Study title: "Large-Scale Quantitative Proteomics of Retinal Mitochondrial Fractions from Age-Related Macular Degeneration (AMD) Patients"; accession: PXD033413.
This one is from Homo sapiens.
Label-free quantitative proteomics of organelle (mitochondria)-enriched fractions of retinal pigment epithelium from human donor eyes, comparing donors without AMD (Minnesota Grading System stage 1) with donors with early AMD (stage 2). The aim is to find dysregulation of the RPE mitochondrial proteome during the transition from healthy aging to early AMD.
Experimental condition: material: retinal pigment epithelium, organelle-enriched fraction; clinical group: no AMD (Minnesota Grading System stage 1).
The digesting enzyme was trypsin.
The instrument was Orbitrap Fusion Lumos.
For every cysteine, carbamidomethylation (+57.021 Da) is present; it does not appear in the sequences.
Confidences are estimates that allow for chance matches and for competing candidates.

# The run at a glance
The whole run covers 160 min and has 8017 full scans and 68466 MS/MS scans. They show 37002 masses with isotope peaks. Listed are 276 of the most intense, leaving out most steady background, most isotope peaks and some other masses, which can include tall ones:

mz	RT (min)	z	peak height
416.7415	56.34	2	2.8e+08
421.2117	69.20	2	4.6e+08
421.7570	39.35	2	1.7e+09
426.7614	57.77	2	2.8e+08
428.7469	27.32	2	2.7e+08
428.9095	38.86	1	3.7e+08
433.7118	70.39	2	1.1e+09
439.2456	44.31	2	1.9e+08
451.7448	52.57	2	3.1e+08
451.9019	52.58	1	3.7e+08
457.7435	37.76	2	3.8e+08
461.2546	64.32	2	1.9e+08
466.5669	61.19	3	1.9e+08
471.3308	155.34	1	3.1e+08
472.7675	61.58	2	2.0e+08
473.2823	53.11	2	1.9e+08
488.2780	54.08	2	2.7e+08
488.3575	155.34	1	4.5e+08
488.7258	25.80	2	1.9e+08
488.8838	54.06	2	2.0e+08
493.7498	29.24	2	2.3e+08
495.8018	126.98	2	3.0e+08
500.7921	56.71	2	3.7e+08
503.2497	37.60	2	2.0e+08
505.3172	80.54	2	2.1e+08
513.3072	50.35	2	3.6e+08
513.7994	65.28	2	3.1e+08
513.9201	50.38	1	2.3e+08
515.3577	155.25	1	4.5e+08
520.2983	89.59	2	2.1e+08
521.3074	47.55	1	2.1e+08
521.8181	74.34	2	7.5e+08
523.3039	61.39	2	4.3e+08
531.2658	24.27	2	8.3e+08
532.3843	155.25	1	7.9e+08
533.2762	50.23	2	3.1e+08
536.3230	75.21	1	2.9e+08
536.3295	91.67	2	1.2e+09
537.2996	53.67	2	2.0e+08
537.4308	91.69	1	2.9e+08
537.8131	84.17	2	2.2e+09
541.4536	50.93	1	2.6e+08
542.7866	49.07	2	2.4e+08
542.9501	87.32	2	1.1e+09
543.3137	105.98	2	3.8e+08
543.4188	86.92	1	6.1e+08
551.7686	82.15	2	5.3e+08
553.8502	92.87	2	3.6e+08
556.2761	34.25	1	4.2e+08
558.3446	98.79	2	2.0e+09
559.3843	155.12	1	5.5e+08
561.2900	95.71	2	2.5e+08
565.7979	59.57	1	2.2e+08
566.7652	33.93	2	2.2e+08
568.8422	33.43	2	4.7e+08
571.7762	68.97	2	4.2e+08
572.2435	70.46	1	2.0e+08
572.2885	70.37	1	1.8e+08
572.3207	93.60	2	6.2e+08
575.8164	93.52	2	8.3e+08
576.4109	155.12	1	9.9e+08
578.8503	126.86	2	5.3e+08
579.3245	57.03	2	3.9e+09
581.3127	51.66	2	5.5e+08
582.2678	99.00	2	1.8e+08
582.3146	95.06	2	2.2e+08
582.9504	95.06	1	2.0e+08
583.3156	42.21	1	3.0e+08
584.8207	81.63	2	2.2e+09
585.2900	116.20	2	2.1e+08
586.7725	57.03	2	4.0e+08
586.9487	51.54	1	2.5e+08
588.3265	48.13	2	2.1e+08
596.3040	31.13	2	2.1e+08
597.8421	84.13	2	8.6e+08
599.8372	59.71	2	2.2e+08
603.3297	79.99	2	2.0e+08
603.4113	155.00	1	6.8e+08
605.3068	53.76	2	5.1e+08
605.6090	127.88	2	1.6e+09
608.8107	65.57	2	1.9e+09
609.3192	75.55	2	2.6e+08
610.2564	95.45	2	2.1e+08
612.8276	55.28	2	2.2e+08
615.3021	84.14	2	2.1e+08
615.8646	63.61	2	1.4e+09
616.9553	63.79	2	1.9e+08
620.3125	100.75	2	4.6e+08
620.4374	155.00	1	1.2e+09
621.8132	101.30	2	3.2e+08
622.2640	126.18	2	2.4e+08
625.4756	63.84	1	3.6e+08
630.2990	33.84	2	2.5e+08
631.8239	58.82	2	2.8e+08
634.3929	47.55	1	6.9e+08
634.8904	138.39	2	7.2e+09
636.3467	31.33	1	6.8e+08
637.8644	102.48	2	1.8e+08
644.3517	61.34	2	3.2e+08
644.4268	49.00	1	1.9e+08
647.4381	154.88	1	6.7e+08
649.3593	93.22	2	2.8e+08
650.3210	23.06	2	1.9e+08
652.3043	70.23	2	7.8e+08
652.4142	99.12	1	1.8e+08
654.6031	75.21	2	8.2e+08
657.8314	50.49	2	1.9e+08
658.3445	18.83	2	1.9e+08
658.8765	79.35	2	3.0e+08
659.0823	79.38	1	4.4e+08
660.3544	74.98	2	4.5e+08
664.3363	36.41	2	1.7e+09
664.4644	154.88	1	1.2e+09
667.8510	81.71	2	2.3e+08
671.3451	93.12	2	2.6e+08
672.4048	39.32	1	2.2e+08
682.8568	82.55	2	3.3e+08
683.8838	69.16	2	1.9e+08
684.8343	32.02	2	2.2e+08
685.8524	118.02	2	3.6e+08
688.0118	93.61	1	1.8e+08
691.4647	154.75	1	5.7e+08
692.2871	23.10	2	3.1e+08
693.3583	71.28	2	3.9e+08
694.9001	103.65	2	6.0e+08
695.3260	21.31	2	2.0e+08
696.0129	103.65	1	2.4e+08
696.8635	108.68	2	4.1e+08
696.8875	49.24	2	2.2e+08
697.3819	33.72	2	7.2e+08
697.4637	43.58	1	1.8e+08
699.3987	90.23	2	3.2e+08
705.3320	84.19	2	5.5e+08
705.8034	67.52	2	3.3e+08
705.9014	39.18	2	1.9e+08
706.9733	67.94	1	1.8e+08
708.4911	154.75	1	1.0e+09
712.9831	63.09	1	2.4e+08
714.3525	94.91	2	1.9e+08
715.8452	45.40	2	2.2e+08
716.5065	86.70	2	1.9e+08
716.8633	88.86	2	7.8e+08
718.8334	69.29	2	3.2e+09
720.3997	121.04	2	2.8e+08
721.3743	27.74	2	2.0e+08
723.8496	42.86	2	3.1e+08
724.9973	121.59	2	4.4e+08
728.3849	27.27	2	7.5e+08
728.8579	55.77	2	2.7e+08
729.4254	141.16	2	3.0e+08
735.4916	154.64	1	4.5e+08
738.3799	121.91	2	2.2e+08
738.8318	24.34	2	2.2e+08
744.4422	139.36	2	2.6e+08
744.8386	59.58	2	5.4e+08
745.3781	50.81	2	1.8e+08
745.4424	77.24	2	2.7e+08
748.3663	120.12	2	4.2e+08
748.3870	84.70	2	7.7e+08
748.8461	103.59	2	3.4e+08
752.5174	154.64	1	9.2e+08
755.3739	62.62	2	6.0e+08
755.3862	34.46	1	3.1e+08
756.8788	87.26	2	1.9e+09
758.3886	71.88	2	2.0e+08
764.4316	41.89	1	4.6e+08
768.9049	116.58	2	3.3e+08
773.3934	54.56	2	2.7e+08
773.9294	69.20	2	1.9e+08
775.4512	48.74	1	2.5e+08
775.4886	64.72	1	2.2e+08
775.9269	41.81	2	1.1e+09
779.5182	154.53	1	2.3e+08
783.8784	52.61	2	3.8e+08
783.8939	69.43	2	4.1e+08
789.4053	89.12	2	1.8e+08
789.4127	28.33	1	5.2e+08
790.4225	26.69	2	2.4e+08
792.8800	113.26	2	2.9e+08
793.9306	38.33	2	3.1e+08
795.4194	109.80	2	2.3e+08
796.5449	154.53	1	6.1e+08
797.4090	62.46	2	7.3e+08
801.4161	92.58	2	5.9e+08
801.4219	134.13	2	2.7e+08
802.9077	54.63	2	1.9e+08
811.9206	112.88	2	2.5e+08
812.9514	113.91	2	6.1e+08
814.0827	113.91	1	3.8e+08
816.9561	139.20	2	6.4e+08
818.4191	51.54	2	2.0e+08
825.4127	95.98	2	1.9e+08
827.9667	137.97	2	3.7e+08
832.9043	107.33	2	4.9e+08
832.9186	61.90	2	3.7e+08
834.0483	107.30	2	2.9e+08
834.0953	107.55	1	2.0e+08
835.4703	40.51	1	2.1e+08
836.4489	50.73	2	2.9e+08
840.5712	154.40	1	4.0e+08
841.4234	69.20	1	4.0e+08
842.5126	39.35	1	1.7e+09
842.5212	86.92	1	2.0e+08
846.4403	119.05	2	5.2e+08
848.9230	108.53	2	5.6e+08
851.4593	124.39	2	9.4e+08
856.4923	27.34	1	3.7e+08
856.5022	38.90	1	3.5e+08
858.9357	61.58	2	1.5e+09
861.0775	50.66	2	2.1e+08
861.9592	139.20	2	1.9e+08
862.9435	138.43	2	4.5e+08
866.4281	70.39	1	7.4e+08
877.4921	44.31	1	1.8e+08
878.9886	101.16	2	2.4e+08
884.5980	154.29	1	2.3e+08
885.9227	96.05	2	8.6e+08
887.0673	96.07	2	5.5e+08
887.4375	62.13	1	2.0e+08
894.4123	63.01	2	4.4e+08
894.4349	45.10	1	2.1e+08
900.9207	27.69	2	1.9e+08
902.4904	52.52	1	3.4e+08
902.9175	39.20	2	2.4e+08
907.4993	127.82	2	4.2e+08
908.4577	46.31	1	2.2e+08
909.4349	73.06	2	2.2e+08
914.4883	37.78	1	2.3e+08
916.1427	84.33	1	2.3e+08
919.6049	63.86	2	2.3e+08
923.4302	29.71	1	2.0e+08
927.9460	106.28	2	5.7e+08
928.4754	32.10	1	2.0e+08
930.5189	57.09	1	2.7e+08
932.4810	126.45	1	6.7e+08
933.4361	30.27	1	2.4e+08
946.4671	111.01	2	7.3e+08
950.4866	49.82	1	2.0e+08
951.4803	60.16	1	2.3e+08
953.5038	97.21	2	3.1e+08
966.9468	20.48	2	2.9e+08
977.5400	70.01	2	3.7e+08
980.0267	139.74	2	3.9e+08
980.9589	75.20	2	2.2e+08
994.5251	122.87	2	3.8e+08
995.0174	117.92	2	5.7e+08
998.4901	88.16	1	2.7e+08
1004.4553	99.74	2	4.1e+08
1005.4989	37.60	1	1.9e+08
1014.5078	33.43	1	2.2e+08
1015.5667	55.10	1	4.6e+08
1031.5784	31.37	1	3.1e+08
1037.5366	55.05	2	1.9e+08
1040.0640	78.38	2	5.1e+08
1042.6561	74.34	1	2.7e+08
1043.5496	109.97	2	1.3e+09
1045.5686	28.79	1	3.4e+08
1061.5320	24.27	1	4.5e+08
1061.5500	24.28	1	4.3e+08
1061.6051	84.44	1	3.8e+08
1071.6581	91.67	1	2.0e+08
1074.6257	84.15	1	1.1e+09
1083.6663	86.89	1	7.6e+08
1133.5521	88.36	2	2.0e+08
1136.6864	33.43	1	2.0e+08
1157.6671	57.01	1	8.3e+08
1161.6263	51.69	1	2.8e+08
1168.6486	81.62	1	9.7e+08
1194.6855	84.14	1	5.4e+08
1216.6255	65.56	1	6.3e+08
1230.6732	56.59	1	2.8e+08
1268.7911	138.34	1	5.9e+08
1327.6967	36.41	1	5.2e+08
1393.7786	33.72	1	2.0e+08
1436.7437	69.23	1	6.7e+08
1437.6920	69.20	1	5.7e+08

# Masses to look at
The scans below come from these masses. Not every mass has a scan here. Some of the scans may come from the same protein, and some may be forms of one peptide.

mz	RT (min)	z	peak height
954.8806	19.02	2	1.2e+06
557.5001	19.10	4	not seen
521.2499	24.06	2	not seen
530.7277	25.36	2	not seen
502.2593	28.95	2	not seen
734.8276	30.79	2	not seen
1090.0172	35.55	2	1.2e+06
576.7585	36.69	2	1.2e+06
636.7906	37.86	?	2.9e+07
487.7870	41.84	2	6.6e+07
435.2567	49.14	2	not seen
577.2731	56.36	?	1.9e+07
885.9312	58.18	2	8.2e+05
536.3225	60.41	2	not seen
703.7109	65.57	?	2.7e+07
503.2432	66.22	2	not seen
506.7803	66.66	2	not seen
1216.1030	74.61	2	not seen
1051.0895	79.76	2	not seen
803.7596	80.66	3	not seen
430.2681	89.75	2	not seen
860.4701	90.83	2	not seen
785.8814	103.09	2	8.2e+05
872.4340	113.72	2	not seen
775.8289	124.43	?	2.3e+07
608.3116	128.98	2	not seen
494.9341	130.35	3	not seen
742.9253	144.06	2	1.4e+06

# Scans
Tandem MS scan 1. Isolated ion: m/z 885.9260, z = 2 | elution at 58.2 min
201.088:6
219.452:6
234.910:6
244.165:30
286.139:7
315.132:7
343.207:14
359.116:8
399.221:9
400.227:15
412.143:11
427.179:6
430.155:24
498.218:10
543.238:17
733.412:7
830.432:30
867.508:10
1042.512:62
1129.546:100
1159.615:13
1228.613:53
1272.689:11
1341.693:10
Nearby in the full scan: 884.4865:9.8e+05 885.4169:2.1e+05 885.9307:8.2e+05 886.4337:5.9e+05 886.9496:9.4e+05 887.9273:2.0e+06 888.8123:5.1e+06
Fragment assignments: y3 +APR = 343.207 | y8 = 830.432 | y10 +PD = 1042.512 | y11 +S = 1129.546 | y12 +V = 1228.613 | y13 +L = 1341.693 | b4 = 359.116 | b5 +A = 430.155 | b6 +L = 543.238 | b5-18 = 412.143 | int(EA) = 201.088
Top hit: DGGEALVSPDGTVTEAPR
How sure: 90%
Alternative assignments: -

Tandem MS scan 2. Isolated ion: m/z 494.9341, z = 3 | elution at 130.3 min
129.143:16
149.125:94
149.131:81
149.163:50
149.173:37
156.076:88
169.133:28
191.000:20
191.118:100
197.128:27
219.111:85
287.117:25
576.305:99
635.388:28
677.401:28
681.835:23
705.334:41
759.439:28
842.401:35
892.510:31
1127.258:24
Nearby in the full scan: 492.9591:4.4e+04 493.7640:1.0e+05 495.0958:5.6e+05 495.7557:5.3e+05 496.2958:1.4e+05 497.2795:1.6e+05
Fragment assignments: y1 +H = 156.076 | y2 +M = 287.117 | y6 = 705.334 | y7 +H = 842.401 | y10^2 +PVL = 576.305 | b2 +FA = 219.111 | a2 = 191.118 | int(PV-28) = 169.133 | int(PV) = 197.128
Top hit: FALPVLHGFITMH
How sure: 99%
Alternative assignments: -

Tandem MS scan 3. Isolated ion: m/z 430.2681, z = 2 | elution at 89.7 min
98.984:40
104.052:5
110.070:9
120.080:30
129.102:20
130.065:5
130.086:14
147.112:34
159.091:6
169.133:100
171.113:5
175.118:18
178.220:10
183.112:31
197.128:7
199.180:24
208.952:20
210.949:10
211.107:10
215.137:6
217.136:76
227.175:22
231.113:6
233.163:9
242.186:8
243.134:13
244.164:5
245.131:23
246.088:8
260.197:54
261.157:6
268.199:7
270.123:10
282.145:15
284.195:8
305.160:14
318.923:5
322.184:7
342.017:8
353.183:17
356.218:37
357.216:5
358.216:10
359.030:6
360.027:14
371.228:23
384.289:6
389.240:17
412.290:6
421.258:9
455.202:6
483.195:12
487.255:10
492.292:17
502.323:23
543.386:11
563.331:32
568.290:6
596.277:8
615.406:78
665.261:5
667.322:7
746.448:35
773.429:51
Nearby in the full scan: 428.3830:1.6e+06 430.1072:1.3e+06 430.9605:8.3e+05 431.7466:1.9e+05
Fragment assignments: y1 +K = 147.112 | y2 +L = 260.197 | y3 +E = 389.240 | y4 +I = 502.323 | y5 +L = 615.406 | y6 +M = 746.448 | b2 +LM = 245.131 | b3 +L = 358.216 | y1-18 = 129.102 | y1-17 = 130.086 | y2-18 = 242.186 | y3-18 = 371.228 | a2 = 217.136 | int(LIE) = 356.218 | int(MLIE) = 487.255 | imm. M = 104.052
Top hit: LMLIELK
How sure: 99%
Alternative assignments: -

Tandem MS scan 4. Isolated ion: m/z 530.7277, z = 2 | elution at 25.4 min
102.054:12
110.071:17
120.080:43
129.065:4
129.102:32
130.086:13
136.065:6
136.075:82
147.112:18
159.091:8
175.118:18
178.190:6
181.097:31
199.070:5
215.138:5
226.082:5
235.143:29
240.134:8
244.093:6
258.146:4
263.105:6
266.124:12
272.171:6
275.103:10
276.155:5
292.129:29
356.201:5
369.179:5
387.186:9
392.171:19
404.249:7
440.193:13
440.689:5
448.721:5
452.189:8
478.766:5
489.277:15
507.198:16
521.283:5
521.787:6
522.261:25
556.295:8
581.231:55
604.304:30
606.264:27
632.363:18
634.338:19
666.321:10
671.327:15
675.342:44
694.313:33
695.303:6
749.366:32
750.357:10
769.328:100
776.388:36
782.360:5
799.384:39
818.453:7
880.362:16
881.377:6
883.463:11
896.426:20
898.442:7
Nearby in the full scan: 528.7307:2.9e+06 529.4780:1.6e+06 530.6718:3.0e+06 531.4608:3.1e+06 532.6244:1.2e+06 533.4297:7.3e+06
Fragment assignments: y1 +R = 175.118 | y3 +CG = 392.171 | y4 +D = 507.198 | y5 +V = 606.264 | y6 +Y = 769.328 | b2 +YQ = 292.129 | y7-17 = 880.362 | y7-18^2 = 440.193 | b2-17 = 275.103 | imm. Y = 136.075
Top hit: YQYVDCGR
How sure: 99%
Alternative assignments: -
Probably co-isolated: HQEGEIFDTEKEK (3+, m/z 530.58): y1 = 147.112 | b2 = 266.124 | y2 = 276.155 | y3 = 404.249 | b4 = 452.189 | b5 = 581.231 | y5 = 634.338 | b6 = 694.313 | y6 = 749.366

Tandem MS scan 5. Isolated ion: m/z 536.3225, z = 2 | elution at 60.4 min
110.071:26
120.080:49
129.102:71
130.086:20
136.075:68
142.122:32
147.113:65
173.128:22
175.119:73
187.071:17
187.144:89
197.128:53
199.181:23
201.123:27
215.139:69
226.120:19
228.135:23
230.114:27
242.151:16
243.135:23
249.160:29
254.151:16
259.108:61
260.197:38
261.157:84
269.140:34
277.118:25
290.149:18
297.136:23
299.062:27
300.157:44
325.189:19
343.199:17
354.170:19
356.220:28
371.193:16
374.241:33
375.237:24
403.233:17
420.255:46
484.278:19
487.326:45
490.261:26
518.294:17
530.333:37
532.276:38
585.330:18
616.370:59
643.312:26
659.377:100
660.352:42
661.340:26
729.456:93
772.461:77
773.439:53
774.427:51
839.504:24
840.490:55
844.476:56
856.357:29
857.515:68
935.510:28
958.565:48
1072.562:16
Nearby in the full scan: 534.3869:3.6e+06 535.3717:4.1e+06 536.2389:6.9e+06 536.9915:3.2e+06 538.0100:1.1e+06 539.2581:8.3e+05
Fragment assignments: y1 +K = 147.113 | y2 +N = 261.157 | y3 +I = 374.241 | y4 +L = 487.326 | y5 +E = 616.370 | y6 +L = 729.456 | y7 +Q = 857.515 | y8 +T = 958.565 | b2 +LT = 215.139 | b3 +Q = 343.199 | b5 +LE = 585.330 | y1-18 = 129.102 | y1-17 = 130.086 | y6-18^2 = 356.220 | y7-18 = 839.504 | y7-17 = 840.490 | y7-18^2 = 420.255 | b2-18 = 197.128 | b3-18 = 325.189 | a2 = 187.144 | int(QLE) = 371.193 | int(QLEL) = 484.278
Top hit: LTQLELINK
How sure: 99%
Alternative assignments: -

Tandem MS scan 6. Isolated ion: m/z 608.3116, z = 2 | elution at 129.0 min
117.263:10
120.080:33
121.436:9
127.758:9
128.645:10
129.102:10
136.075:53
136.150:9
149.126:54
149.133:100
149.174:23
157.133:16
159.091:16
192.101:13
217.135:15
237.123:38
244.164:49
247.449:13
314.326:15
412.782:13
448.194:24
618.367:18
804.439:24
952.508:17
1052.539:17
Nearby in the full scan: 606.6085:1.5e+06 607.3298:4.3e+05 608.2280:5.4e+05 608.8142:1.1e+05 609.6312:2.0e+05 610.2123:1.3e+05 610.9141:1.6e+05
Fragment assignments: y2 +PK = 244.164 | y5 +NFI = 618.367 | y6 +W = 804.439 | y8 +TF = 1052.539 | y1-18 = 129.102 | a2 = 237.123 | imm. F = 120.080 | imm. Y = 136.075 | imm. W = 159.091
Top hit: YTFWNFIPK
How sure: 99%
Alternative assignments: -

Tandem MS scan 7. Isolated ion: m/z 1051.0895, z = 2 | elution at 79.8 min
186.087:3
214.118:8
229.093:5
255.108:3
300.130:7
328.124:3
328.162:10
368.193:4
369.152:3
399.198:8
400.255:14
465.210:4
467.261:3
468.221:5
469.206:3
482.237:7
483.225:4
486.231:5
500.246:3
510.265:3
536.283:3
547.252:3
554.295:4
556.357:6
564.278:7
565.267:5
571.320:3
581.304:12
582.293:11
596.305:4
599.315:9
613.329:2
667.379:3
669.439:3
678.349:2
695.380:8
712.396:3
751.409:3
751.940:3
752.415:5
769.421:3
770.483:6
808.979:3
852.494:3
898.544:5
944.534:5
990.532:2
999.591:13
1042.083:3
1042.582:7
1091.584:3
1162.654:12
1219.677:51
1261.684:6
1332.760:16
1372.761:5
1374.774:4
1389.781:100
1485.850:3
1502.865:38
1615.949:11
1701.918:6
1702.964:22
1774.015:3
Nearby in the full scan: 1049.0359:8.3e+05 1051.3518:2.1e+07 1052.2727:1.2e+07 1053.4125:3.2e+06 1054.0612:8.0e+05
Fragment assignments: y4 = 400.255 | y5 +R = 556.357 | y6 +L = 669.439 | y7 +T = 770.483 | y8 +Q = 898.544 | y9 +T = 999.591 | y10 +Y = 1162.654 | y11 +G = 1219.677 | y12 +L = 1332.760 | y13 +G = 1389.781 | y14 +I = 1502.865 | y14^2 = 751.940 | y15 +L = 1615.949 | y16 +S = 1702.964 | y17 +A = 1774.015 | y18^2 +N = 944.534 | b2 +VN = 214.118 | b3 +N = 328.162 | b4 +A = 399.198 | b5 +S = 486.231 | b6 +L = 599.315 | b7 +I = 712.396 | b8 +G = 769.421 | b16 = 1701.918 | y13-17 = 1372.761 | y14-17 = 1485.850 | b5-18 = 468.221 | b5-17 = 469.206 | b6-18 = 581.304 | b6-17 = 582.293 | b8-18 = 751.409 | a6 = 571.320 | precursor-18^2 = 1042.083 | precursor-17^2 = 1042.582 | int(NA) = 186.087 | int(NN) = 229.093 | int(NNA) = 300.130
Top hit: VNNASLIGLGYTQTLRPGVK
How sure: 99%
Alternative assignments: -

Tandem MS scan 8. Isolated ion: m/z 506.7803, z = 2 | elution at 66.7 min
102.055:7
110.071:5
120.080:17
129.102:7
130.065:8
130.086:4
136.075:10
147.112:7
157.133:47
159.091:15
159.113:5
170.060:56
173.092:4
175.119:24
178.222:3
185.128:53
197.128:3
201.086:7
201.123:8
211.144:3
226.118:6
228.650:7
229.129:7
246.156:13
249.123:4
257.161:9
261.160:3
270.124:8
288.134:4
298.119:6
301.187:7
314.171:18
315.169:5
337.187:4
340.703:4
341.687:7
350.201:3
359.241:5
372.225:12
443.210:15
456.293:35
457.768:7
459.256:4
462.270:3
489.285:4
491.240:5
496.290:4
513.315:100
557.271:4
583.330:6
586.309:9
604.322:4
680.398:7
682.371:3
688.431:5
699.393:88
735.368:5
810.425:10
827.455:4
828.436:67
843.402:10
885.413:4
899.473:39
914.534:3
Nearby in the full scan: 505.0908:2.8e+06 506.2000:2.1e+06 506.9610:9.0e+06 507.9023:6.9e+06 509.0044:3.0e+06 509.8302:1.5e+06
Fragment assignments: y1 +R = 175.119 | y2 +A = 246.156 | y3 +L = 359.241 | y4 +P = 456.293 | y4^2 = 228.650 | y5 +G = 513.315 | y5^2 = 257.161 | y6 +W = 699.393 | y6^2 = 350.201 | y7 +E = 828.436 | y8 +A = 899.473 | b2 +LA = 185.128 | b3 +E = 314.171 | b5 +WG = 557.271 | y2-17 = 229.129 | y5-17 = 496.290 | y6-17 = 682.371 | y6-17^2 = 341.687 | y7-18 = 810.425 | a2 = 157.133 | int(AE-28) = 173.092 | int(AE) = 201.086 | int(PL) = 211.144 | imm. E = 102.055 | imm. W = 159.091
Top hit: LAEWGPLAR
How sure: 99%
Alternative assignments: -

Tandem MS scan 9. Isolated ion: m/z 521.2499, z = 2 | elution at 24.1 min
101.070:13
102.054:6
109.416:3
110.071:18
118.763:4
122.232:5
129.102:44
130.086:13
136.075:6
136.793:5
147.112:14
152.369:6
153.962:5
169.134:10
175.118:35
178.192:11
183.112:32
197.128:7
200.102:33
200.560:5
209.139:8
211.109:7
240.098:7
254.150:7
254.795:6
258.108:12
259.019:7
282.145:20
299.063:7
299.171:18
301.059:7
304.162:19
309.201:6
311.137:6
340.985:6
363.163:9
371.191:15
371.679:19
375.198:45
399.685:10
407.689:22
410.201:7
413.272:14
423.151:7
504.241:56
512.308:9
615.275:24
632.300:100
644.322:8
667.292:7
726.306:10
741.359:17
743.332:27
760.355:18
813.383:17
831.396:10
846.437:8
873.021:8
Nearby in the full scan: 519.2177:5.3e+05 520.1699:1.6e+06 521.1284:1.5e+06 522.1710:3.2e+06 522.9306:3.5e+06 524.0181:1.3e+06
Fragment assignments: y1 +R = 175.118 | y2 +E = 304.162 | y3 +A = 375.198 | y4 +E = 504.241 | y5 +Q = 632.300 | y6 +Q = 760.355 | y7 +A = 831.396 | b2 +(pyro)-QV = 211.109 | b3 +A = 282.145 | b4 +Q = 410.201 | y5-17 = 615.275 | y6-17 = 743.332 | y6-18^2 = 371.679 | y7-18 = 813.383 | y7-17^2 = 407.689 | a2 = 183.112 | a3 = 254.150 | int(AQ) = 200.102 | int(QE-18) = 240.098 | int(QE) = 258.108 | int(VAQ) = 299.171 | imm. Q = 101.070 | imm. E = 102.054
Top hit: (pyro)-QVAQQEAER
How sure: 99%
Alternative assignments: -

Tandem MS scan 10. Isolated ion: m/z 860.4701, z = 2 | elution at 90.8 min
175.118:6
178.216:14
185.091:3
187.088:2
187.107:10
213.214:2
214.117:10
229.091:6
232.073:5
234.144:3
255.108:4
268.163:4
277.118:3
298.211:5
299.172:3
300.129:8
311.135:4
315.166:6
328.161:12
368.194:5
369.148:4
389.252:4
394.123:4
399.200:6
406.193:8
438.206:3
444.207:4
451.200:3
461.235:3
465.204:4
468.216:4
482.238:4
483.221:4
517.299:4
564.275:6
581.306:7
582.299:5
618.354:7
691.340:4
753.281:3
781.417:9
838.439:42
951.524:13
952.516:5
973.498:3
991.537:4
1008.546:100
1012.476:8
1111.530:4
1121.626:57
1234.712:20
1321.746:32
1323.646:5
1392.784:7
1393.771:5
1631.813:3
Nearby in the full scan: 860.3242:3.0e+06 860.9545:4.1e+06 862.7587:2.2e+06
Compared with scan 7, the neutral mass is about 381.24 Da lighter. Recurring here: that scan's b2, b3 and b4. Moved by the same mass: scan 7's y5 to 175.118 (y1 here), y7 to 389.252 (y3 here), y9 to 618.354 (y5 here), y10 to 781.417 (y6 here), y11 to 838.439 (y7 here).
Fragment assignments: y1 +R = 175.118 | y3 +TL = 389.252 | y5 +TQ = 618.354 | y6 +Y = 781.417 | y7 +G = 838.439 | y8 +L = 951.524 | y9 +G = 1008.546 | y10 +I = 1121.626 | y11 +L = 1234.712 | y12 +S = 1321.746 | y13 +A = 1392.784 | b2 +VN = 214.117 | b3 +N = 328.161 | b4 +A = 399.200 | b3-17 = 311.135 | b5-18 = 468.216 | b6-18 = 581.306 | int(NN) = 229.091 | int(NNA) = 300.129
Top hit: VNNASLIGLGYTQTLR
How sure: 99%
Alternative assignments: -

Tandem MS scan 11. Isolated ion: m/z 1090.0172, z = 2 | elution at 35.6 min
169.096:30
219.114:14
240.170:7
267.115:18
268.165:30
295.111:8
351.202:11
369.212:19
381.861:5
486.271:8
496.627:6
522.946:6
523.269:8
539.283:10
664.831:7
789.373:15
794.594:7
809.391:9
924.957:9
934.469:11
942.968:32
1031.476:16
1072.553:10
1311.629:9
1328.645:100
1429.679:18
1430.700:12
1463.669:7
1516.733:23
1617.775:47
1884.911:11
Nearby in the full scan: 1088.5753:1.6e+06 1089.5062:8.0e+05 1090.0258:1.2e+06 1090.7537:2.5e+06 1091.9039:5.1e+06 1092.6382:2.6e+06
Fragment assignments: y5 = 523.269 | y7 +HE = 789.373 | y9 +NQ = 1031.476 | y12 +PTV = 1328.645 | y12^2 = 664.831 | y13 +T = 1429.679 | y14 +S = 1516.733 | y15 +T = 1617.775 | y15^2 = 809.391 | y18^2 +PAV = 942.968 | b2 +YM = 295.111 | y12-17 = 1311.629 | a2 = 267.115 | int(PA) = 169.096 | int(PAV) = 268.165 | int(PAVT) = 369.212
Top hit: YMPAVTSTPTVNQHETSTSK
How sure: 90%
Alternative assignments: -

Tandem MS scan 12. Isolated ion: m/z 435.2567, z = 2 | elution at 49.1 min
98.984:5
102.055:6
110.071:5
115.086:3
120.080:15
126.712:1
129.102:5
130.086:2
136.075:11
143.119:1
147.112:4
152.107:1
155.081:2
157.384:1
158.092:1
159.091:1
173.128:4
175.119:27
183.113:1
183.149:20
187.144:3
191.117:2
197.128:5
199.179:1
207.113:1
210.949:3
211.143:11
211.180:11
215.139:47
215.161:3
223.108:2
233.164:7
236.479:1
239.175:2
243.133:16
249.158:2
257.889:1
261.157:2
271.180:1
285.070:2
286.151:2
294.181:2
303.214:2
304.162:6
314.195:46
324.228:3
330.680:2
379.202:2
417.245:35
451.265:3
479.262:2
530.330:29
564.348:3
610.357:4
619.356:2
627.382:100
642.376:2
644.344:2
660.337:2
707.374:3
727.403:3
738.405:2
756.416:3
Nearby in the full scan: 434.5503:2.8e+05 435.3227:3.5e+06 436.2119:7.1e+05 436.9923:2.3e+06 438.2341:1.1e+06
Fragment assignments: y1 +R = 175.119 | y2 +E = 304.162 | y3 +L = 417.245 | y4 +L = 530.330 | y5 +P = 627.382 | y5^2 = 314.195 | b2 +LE = 243.133 | y1-17 = 158.092 | y2-18 = 286.151 | y5-17 = 610.357 | a2 = 215.139 | int(PL-28) = 183.149 | int(PL) = 211.143 | int(PLL) = 324.228 | imm. E = 102.055
Top hit: LEPLLER
How sure: 99%
Alternative assignments: -

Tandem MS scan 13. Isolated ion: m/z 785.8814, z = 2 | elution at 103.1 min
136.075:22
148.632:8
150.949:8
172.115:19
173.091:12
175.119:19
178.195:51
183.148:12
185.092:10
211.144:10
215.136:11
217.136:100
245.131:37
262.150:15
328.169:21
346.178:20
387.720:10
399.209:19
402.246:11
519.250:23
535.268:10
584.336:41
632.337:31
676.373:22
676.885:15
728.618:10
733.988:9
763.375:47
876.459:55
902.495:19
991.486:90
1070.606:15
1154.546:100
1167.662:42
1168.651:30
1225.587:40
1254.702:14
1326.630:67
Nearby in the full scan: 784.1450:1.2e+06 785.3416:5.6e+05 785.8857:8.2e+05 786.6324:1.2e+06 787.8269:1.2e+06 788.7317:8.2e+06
Fragment assignments: y1 +R = 175.119 | y2 +S = 262.150 | y4 +QE = 519.250 | y5 +I = 632.337 | y6 +M = 763.375 | y7 +L = 876.459 | y8 +D = 991.486 | y9 +Y = 1154.546 | y10 +A = 1225.587 | y11 +T = 1326.630 | b2 +ML = 245.131 | b3 +T = 346.178 | b3-18 = 328.169 | b4-18 = 399.209 | a2 = 217.136 | int(TA) = 173.091 | int(LT) = 215.136 | imm. Y = 136.075
Top hit: MLTAYDLMIQESR
How sure: 99%
Alternative assignments: -

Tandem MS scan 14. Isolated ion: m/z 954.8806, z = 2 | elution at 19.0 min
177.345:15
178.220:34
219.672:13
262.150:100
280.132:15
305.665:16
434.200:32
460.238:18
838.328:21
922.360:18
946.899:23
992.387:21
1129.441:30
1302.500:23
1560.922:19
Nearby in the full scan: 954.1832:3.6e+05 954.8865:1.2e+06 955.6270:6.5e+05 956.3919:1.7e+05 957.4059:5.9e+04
Fragment assignments: y2 +SR = 262.150 | y4 +GD = 434.200 | y9 = 992.387 | y10 +H = 1129.441
Top hit: YAASNTGDHADEQDGDSR
How sure: 60%
Alternative assignments: -

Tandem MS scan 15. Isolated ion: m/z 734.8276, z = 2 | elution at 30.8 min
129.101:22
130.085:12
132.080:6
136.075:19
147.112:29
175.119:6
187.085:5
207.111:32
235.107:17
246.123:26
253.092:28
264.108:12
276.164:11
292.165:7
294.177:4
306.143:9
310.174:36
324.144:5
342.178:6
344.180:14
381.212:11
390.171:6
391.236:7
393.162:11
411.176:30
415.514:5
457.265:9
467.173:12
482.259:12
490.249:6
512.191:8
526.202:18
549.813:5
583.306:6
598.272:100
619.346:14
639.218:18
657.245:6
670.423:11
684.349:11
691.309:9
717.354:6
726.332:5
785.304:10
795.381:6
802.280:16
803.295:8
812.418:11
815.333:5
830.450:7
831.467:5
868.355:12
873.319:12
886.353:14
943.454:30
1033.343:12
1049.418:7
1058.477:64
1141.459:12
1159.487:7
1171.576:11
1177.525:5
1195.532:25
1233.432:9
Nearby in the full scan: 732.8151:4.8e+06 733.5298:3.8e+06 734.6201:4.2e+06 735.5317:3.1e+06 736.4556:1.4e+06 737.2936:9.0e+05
Fragment assignments: y1 +K = 147.112 | y2 +Y = 310.174 | y3 +A = 381.212 | y4 +T = 482.259 | y5 +T = 583.306 | y6 +T = 684.349 | y7 +Q = 812.418 | y8 +M = 943.454 | y9 +D = 1058.477 | y10 +H = 1195.532 | y10^2 = 598.272 | y11^2 +W = 691.309 | b3 +SWH = 411.176 | b4 +D = 526.202 | b5 +M = 657.245 | b6 +Q = 785.304 | b6^2 = 393.162 | b7 +T = 886.353 | b10 +TTA = 1159.487 | y1-18 = 129.101 | y1-17 = 130.085 | y2-18 = 292.165 | y7-17 = 795.381 | y10-18 = 1177.525 | b10-18 = 1141.459 | a2 = 246.123 | int(HD) = 253.092 | int(WH) = 324.144 | int(HDMQ) = 512.191 | imm. Y = 136.075
Top hit: SWHDMQTTTAYK
How sure: 99%
Alternative assignments: -
Probably co-isolated: SFAECAYGDCCK (2+, m/z 734.27): b2 = 235.107 | b3 = 306.143 | y3 = 467.173 | y5 = 639.218 | y6 = 802.280 | y7 = 873.319 | y8 = 1033.343 | y10 = 1233.432

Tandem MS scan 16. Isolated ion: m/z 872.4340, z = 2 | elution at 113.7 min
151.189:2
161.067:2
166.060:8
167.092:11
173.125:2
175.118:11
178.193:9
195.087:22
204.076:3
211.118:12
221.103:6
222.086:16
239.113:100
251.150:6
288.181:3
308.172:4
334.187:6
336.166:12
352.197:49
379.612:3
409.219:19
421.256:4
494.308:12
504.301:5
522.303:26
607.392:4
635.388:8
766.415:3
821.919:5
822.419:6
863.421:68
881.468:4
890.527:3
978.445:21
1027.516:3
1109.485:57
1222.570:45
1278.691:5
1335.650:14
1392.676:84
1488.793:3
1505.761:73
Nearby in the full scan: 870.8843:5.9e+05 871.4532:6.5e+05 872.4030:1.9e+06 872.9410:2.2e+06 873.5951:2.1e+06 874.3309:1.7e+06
Fragment assignments: y1 +R = 175.118 | y7 = 863.421 | y8 +D = 978.445 | y9 +M = 1109.485 | y10 +I = 1222.570 | y11 +L = 1335.650 | y12 +G = 1392.676 | y13 +L = 1505.761 | y14^2 +H = 821.919 | b2 +TH = 239.113 | b3 +L = 352.197 | b4 +G = 409.219 | b5 +L = 522.303 | b6 +I = 635.388 | b2-18 = 221.103 | b3-18 = 334.187 | a2 = 211.118 | a5 = 494.308 | a6 = 607.392 | int(HL) = 251.150 | int(HLG) = 308.172 | int(HLGL) = 421.256 | y14^2 M+1 = 822.419
Top hit: THLGLIMDGWNSMIR
How sure: 99%
Alternative assignments: -

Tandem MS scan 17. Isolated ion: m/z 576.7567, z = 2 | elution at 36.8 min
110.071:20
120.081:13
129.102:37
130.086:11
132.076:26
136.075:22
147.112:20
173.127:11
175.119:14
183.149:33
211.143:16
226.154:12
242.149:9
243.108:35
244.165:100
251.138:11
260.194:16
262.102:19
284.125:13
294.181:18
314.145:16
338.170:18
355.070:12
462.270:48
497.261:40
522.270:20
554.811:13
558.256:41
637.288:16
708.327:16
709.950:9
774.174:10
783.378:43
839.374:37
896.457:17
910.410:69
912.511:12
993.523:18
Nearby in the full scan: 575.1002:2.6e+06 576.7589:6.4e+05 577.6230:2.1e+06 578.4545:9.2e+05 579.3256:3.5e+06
Fragment assignments: y1 +R = 175.119 | y4 +AFE = 522.270 | y5 +D = 637.288 | y6 +A = 708.327 | y7 +M = 839.374 | y8 +A = 910.410 | b2 +NQ = 243.108 | b3 +A = 314.145 | imm. F = 120.081
Top hit: NQAMADAFER
How sure: 99%
Alternative assignments: -

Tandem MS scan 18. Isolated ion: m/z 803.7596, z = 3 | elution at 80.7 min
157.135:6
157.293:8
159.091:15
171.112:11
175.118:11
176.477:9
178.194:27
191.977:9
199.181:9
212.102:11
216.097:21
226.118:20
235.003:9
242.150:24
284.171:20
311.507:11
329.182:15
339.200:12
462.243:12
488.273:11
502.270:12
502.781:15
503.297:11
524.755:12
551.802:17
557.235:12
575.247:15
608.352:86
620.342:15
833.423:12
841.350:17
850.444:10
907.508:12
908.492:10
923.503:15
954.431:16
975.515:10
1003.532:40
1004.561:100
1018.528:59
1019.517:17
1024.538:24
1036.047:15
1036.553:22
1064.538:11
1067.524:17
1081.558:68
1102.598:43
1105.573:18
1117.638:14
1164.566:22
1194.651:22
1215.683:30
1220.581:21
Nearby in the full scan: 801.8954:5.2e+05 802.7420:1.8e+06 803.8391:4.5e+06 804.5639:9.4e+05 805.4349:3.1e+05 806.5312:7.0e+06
Fragment assignments: y1 +R = 175.118 | y4 +SLQ = 503.297 | y8 = 907.508 | y9 +P = 1004.561 | y9^2 = 502.781 | y10 +L = 1117.638 | y19^2 = 1036.047 | b3 +LPQ = 339.200 | b10^2 = 524.755 | y19^2 M+1 = 1036.553
Top hit: LPQPAESSTHMLLPGPLHSLQR
How sure: 90%
Alternative assignments: -
Probably co-isolated: GLAIQHPGTQVLIGTDSIPNLHK (3+, m/z 803.78): b2 = 171.112 | b3 = 242.150 | y2 = 284.171 | y5 = 608.352 | b10 = 1003.532 | y9 = 1024.538 | y10 = 1081.558 | b11 = 1102.598 | y11 = 1194.651 | b12 = 1215.683

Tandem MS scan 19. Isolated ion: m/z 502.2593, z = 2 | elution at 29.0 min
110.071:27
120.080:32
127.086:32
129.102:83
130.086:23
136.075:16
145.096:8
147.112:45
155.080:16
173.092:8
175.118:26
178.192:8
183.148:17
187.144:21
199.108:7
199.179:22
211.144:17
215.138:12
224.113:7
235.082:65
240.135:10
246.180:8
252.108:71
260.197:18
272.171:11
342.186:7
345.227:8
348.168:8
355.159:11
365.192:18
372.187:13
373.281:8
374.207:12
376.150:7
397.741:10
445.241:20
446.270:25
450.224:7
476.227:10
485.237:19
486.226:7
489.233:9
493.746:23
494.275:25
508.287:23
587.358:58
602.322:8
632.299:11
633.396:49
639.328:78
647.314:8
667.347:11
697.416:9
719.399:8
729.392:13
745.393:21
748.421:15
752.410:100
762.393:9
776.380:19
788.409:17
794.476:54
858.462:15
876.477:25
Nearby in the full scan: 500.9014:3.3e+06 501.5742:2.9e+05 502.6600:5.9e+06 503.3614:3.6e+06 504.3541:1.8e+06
Fragment assignments: y1 +R = 175.118 | y3 +AV = 345.227 | y4 +Y = 508.287 | y5 +M = 639.328 | y6 +L = 752.410 | y7^2 +H = 445.241 | b2 +NH = 252.108 | b3 +L = 365.192 | b2-17 = 235.082 | b3-17 = 348.168 | a2 = 224.113 | precursor-17^2 = 493.746 | imm. H = 110.071 | imm. Y = 136.075
Top hit: NHLMYAVR
How sure: 99%
Alternative assignments: -

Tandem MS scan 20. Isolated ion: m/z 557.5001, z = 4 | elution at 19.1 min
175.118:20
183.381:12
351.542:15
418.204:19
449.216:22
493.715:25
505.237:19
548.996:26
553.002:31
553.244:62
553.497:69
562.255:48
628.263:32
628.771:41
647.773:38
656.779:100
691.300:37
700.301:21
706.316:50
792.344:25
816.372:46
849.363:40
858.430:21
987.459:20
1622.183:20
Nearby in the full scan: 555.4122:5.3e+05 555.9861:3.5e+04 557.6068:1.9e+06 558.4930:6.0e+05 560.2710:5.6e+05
Fragment assignments: y1 +R = 175.118 | y4 +GGE = 418.204 | y5 +S = 505.237 | y6 +G = 562.255 | y7 +E = 691.300 | y8 +T = 792.344 | y9 +G = 849.363 | y10^2 +H = 493.715 | y13^2 +PGN(deam) = 628.263 | y14^2 +G = 656.779 | y15^2 +V = 706.316 | y21^3 = 700.301 | b7 = 816.372 | y14-18^2 = 647.773 | b8-18^2 = 449.216 | precursor-18^4 = 553.002 | precursor-17^4 = 553.244 | precursor-17^4 M+1 = 553.497
Top hit: KEDEEGKVGPGN(deam)HGTEGSGGER
How sure: 95%
Alternative assignments: -

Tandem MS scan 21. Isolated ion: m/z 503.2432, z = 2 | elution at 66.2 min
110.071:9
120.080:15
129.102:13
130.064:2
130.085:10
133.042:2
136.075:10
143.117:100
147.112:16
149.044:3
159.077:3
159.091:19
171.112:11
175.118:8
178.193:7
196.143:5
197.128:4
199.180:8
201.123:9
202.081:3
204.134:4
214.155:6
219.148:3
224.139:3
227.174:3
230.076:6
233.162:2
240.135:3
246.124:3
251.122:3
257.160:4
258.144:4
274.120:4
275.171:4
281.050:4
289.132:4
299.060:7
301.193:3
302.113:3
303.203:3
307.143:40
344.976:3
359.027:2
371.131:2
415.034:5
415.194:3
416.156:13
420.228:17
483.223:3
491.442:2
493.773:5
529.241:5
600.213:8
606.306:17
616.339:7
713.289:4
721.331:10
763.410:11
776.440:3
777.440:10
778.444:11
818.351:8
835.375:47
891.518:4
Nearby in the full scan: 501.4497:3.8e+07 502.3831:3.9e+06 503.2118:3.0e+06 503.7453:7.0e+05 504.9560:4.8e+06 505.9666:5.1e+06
Fragment assignments: y1 +K = 147.112 | y2 +C = 307.143 | y3 +L = 420.228 | y4 +W = 606.306 | y5 +D = 721.331 | y6 +N = 835.375 | b2 +GI = 171.112 | y1-18 = 129.102 | y1-17 = 130.085 | y2-18 = 289.132 | y6-17 = 818.351 | a2 = 143.117 | a3 = 257.160 | int(ND-28) = 202.081 | int(ND) = 230.076 | int(LC-28) = 246.124 | int(LC) = 274.120 | int(DW) = 302.113 | int(DWL) = 415.194 | int(NDW) = 416.156 | int(INDW) = 529.241 | imm. C(cam) = 133.042 | imm. W = 159.091
Top hit: GINDWLCK
How sure: 99%
Alternative assignments: -

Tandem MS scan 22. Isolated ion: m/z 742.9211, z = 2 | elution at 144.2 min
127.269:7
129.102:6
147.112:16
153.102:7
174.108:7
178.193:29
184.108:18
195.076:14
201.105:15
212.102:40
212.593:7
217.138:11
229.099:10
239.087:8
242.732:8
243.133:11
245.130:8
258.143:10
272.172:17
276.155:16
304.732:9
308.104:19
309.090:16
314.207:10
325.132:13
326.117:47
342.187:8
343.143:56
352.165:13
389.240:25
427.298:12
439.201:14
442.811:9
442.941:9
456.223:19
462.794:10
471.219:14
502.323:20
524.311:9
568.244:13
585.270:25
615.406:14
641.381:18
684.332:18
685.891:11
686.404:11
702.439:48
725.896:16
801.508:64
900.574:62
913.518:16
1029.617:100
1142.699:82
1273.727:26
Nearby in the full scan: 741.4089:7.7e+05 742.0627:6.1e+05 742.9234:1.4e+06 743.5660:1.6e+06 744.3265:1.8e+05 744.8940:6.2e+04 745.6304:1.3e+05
Fragment assignments: y1 +K = 147.112 | y2 +E = 276.155 | y3 +L = 389.240 | y4 +L = 502.323 | y5 +L = 615.406 | y6 +S = 702.439 | y7 +V = 801.508 | y8 +V = 900.574 | y9 +E = 1029.617 | y10 +L = 1142.699 | y11 +M = 1273.727 | b2 +NP = 212.102 | b3 +M = 343.143 | b4 +L = 456.223 | b5 +E = 585.270 | b6 +V = 684.332 | y1-18 = 129.102 | y2-18 = 258.143 | b2-17 = 195.076 | b3-18 = 325.132 | b3-17 = 326.117 | b4-17 = 439.201 | b5-17 = 568.244 | a2 = 184.108 | int(PM-28) = 201.105 | int(ML-28) = 217.138 | int(PM) = 229.099 | int(LE) = 243.133 | int(ML) = 245.130 | int(SLL) = 314.207
Top hit: NPMLEVVSLLLEK
How sure: 99%
Alternative assignments: -

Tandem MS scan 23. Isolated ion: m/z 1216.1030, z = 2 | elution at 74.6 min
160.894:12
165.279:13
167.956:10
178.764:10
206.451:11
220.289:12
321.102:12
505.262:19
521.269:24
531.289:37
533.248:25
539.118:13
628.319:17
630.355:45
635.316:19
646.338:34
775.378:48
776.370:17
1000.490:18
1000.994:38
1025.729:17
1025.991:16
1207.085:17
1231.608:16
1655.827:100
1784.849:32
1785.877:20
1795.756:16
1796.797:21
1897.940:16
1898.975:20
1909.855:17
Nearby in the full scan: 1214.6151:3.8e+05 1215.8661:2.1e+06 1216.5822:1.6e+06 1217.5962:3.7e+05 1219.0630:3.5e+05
Fragment assignments: -
Top hit: no peptide assigned
Some peaks fit a peptide that may have been co-isolated: FTFHLEPQAQATQVSDVPATSR (2+, m/z 1215.60): y5 = 531.289 | b4 = 533.248 | y6 = 630.355 | b5 = 646.338 | b6 = 775.378 | b8 = 1000.490 | y16 = 1655.827

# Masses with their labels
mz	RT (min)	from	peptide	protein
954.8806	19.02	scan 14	YAASNTGDHADEQDGDSR (uncertain)	NPRL3, if the peptide is right
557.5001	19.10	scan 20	KEDEEGKVGPGN(deam)HGTEGSGGER	SEC62
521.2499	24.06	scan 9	(pyro)-QVAQQEAER	PHB1
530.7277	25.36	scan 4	YQYVDCGR	TMEM106B
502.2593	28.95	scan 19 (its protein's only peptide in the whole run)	NHLMYAVR	TSC22D3 (rests on one peptide)
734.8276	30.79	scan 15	SWHDMQTTTAYK	TPD52L1
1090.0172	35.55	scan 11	YMPAVTSTPTVNQHETSTSK	PCM1
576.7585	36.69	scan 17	NQAMADAFER	ABCA7
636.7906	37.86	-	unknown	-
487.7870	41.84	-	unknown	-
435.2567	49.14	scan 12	LEPLLER	DOCK5 (or a close relative)
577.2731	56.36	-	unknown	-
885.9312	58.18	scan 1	DGGEALVSPDGTVTEAPR	AHCYL2
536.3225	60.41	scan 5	LTQLELINK	SYNE2 (or a close relative)
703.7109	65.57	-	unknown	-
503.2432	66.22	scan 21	GINDWLCK	HHATL
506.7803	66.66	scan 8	LAEWGPLAR	HHATL
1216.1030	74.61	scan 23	unknown	-
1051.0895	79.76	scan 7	VNNASLIGLGYTQTLRPGVK	VDAC3
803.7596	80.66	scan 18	LPQPAESSTHMLLPGPLHSLQR	SYNE2
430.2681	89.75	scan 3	LMLIELK	SYNE2
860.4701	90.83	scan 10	VNNASLIGLGYTQTLR	VDAC3
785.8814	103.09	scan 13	MLTAYDLMIQESR	PLCL1
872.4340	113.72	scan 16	THLGLIMDGWNSMIR	SACM1L
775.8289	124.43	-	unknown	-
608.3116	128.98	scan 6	YTFWNFIPK	ATP11A
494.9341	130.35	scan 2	FALPVLHGFITMH	SACM1L
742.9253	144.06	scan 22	NPMLEVVSLLLEK	LRAT

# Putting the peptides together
- Scans 2 and 16: 2 peptides of Phosphatidylinositol-3-phosphatase SAC1 (SACM1L, Q9NTJ5). These scans cover residues 185-197 and 466-480 of its 587 residues.
- Scans 3, 5 and 18: 3 peptides of Nesprin-2 (SYNE2, Q8WXH0). These scans cover residues 2156-2162, 5456-5477 and 6190-6198 of its 6885 residues. 1 of the peptides could also come from a close relative.
- Scans 7 and 10: 2 peptides of Non-selective voltage-gated ion channel VDAC3 (VDAC3, Q9Y277). These scans cover residues 237-256 of its 283 residues.
- Scans 8 and 21: 2 peptides of Protein-cysteine N-palmitoyltransferase HHAT-like protein (HHATL, Q9HCP6). These scans cover residues 342-349 and 406-414 of its 504 residues.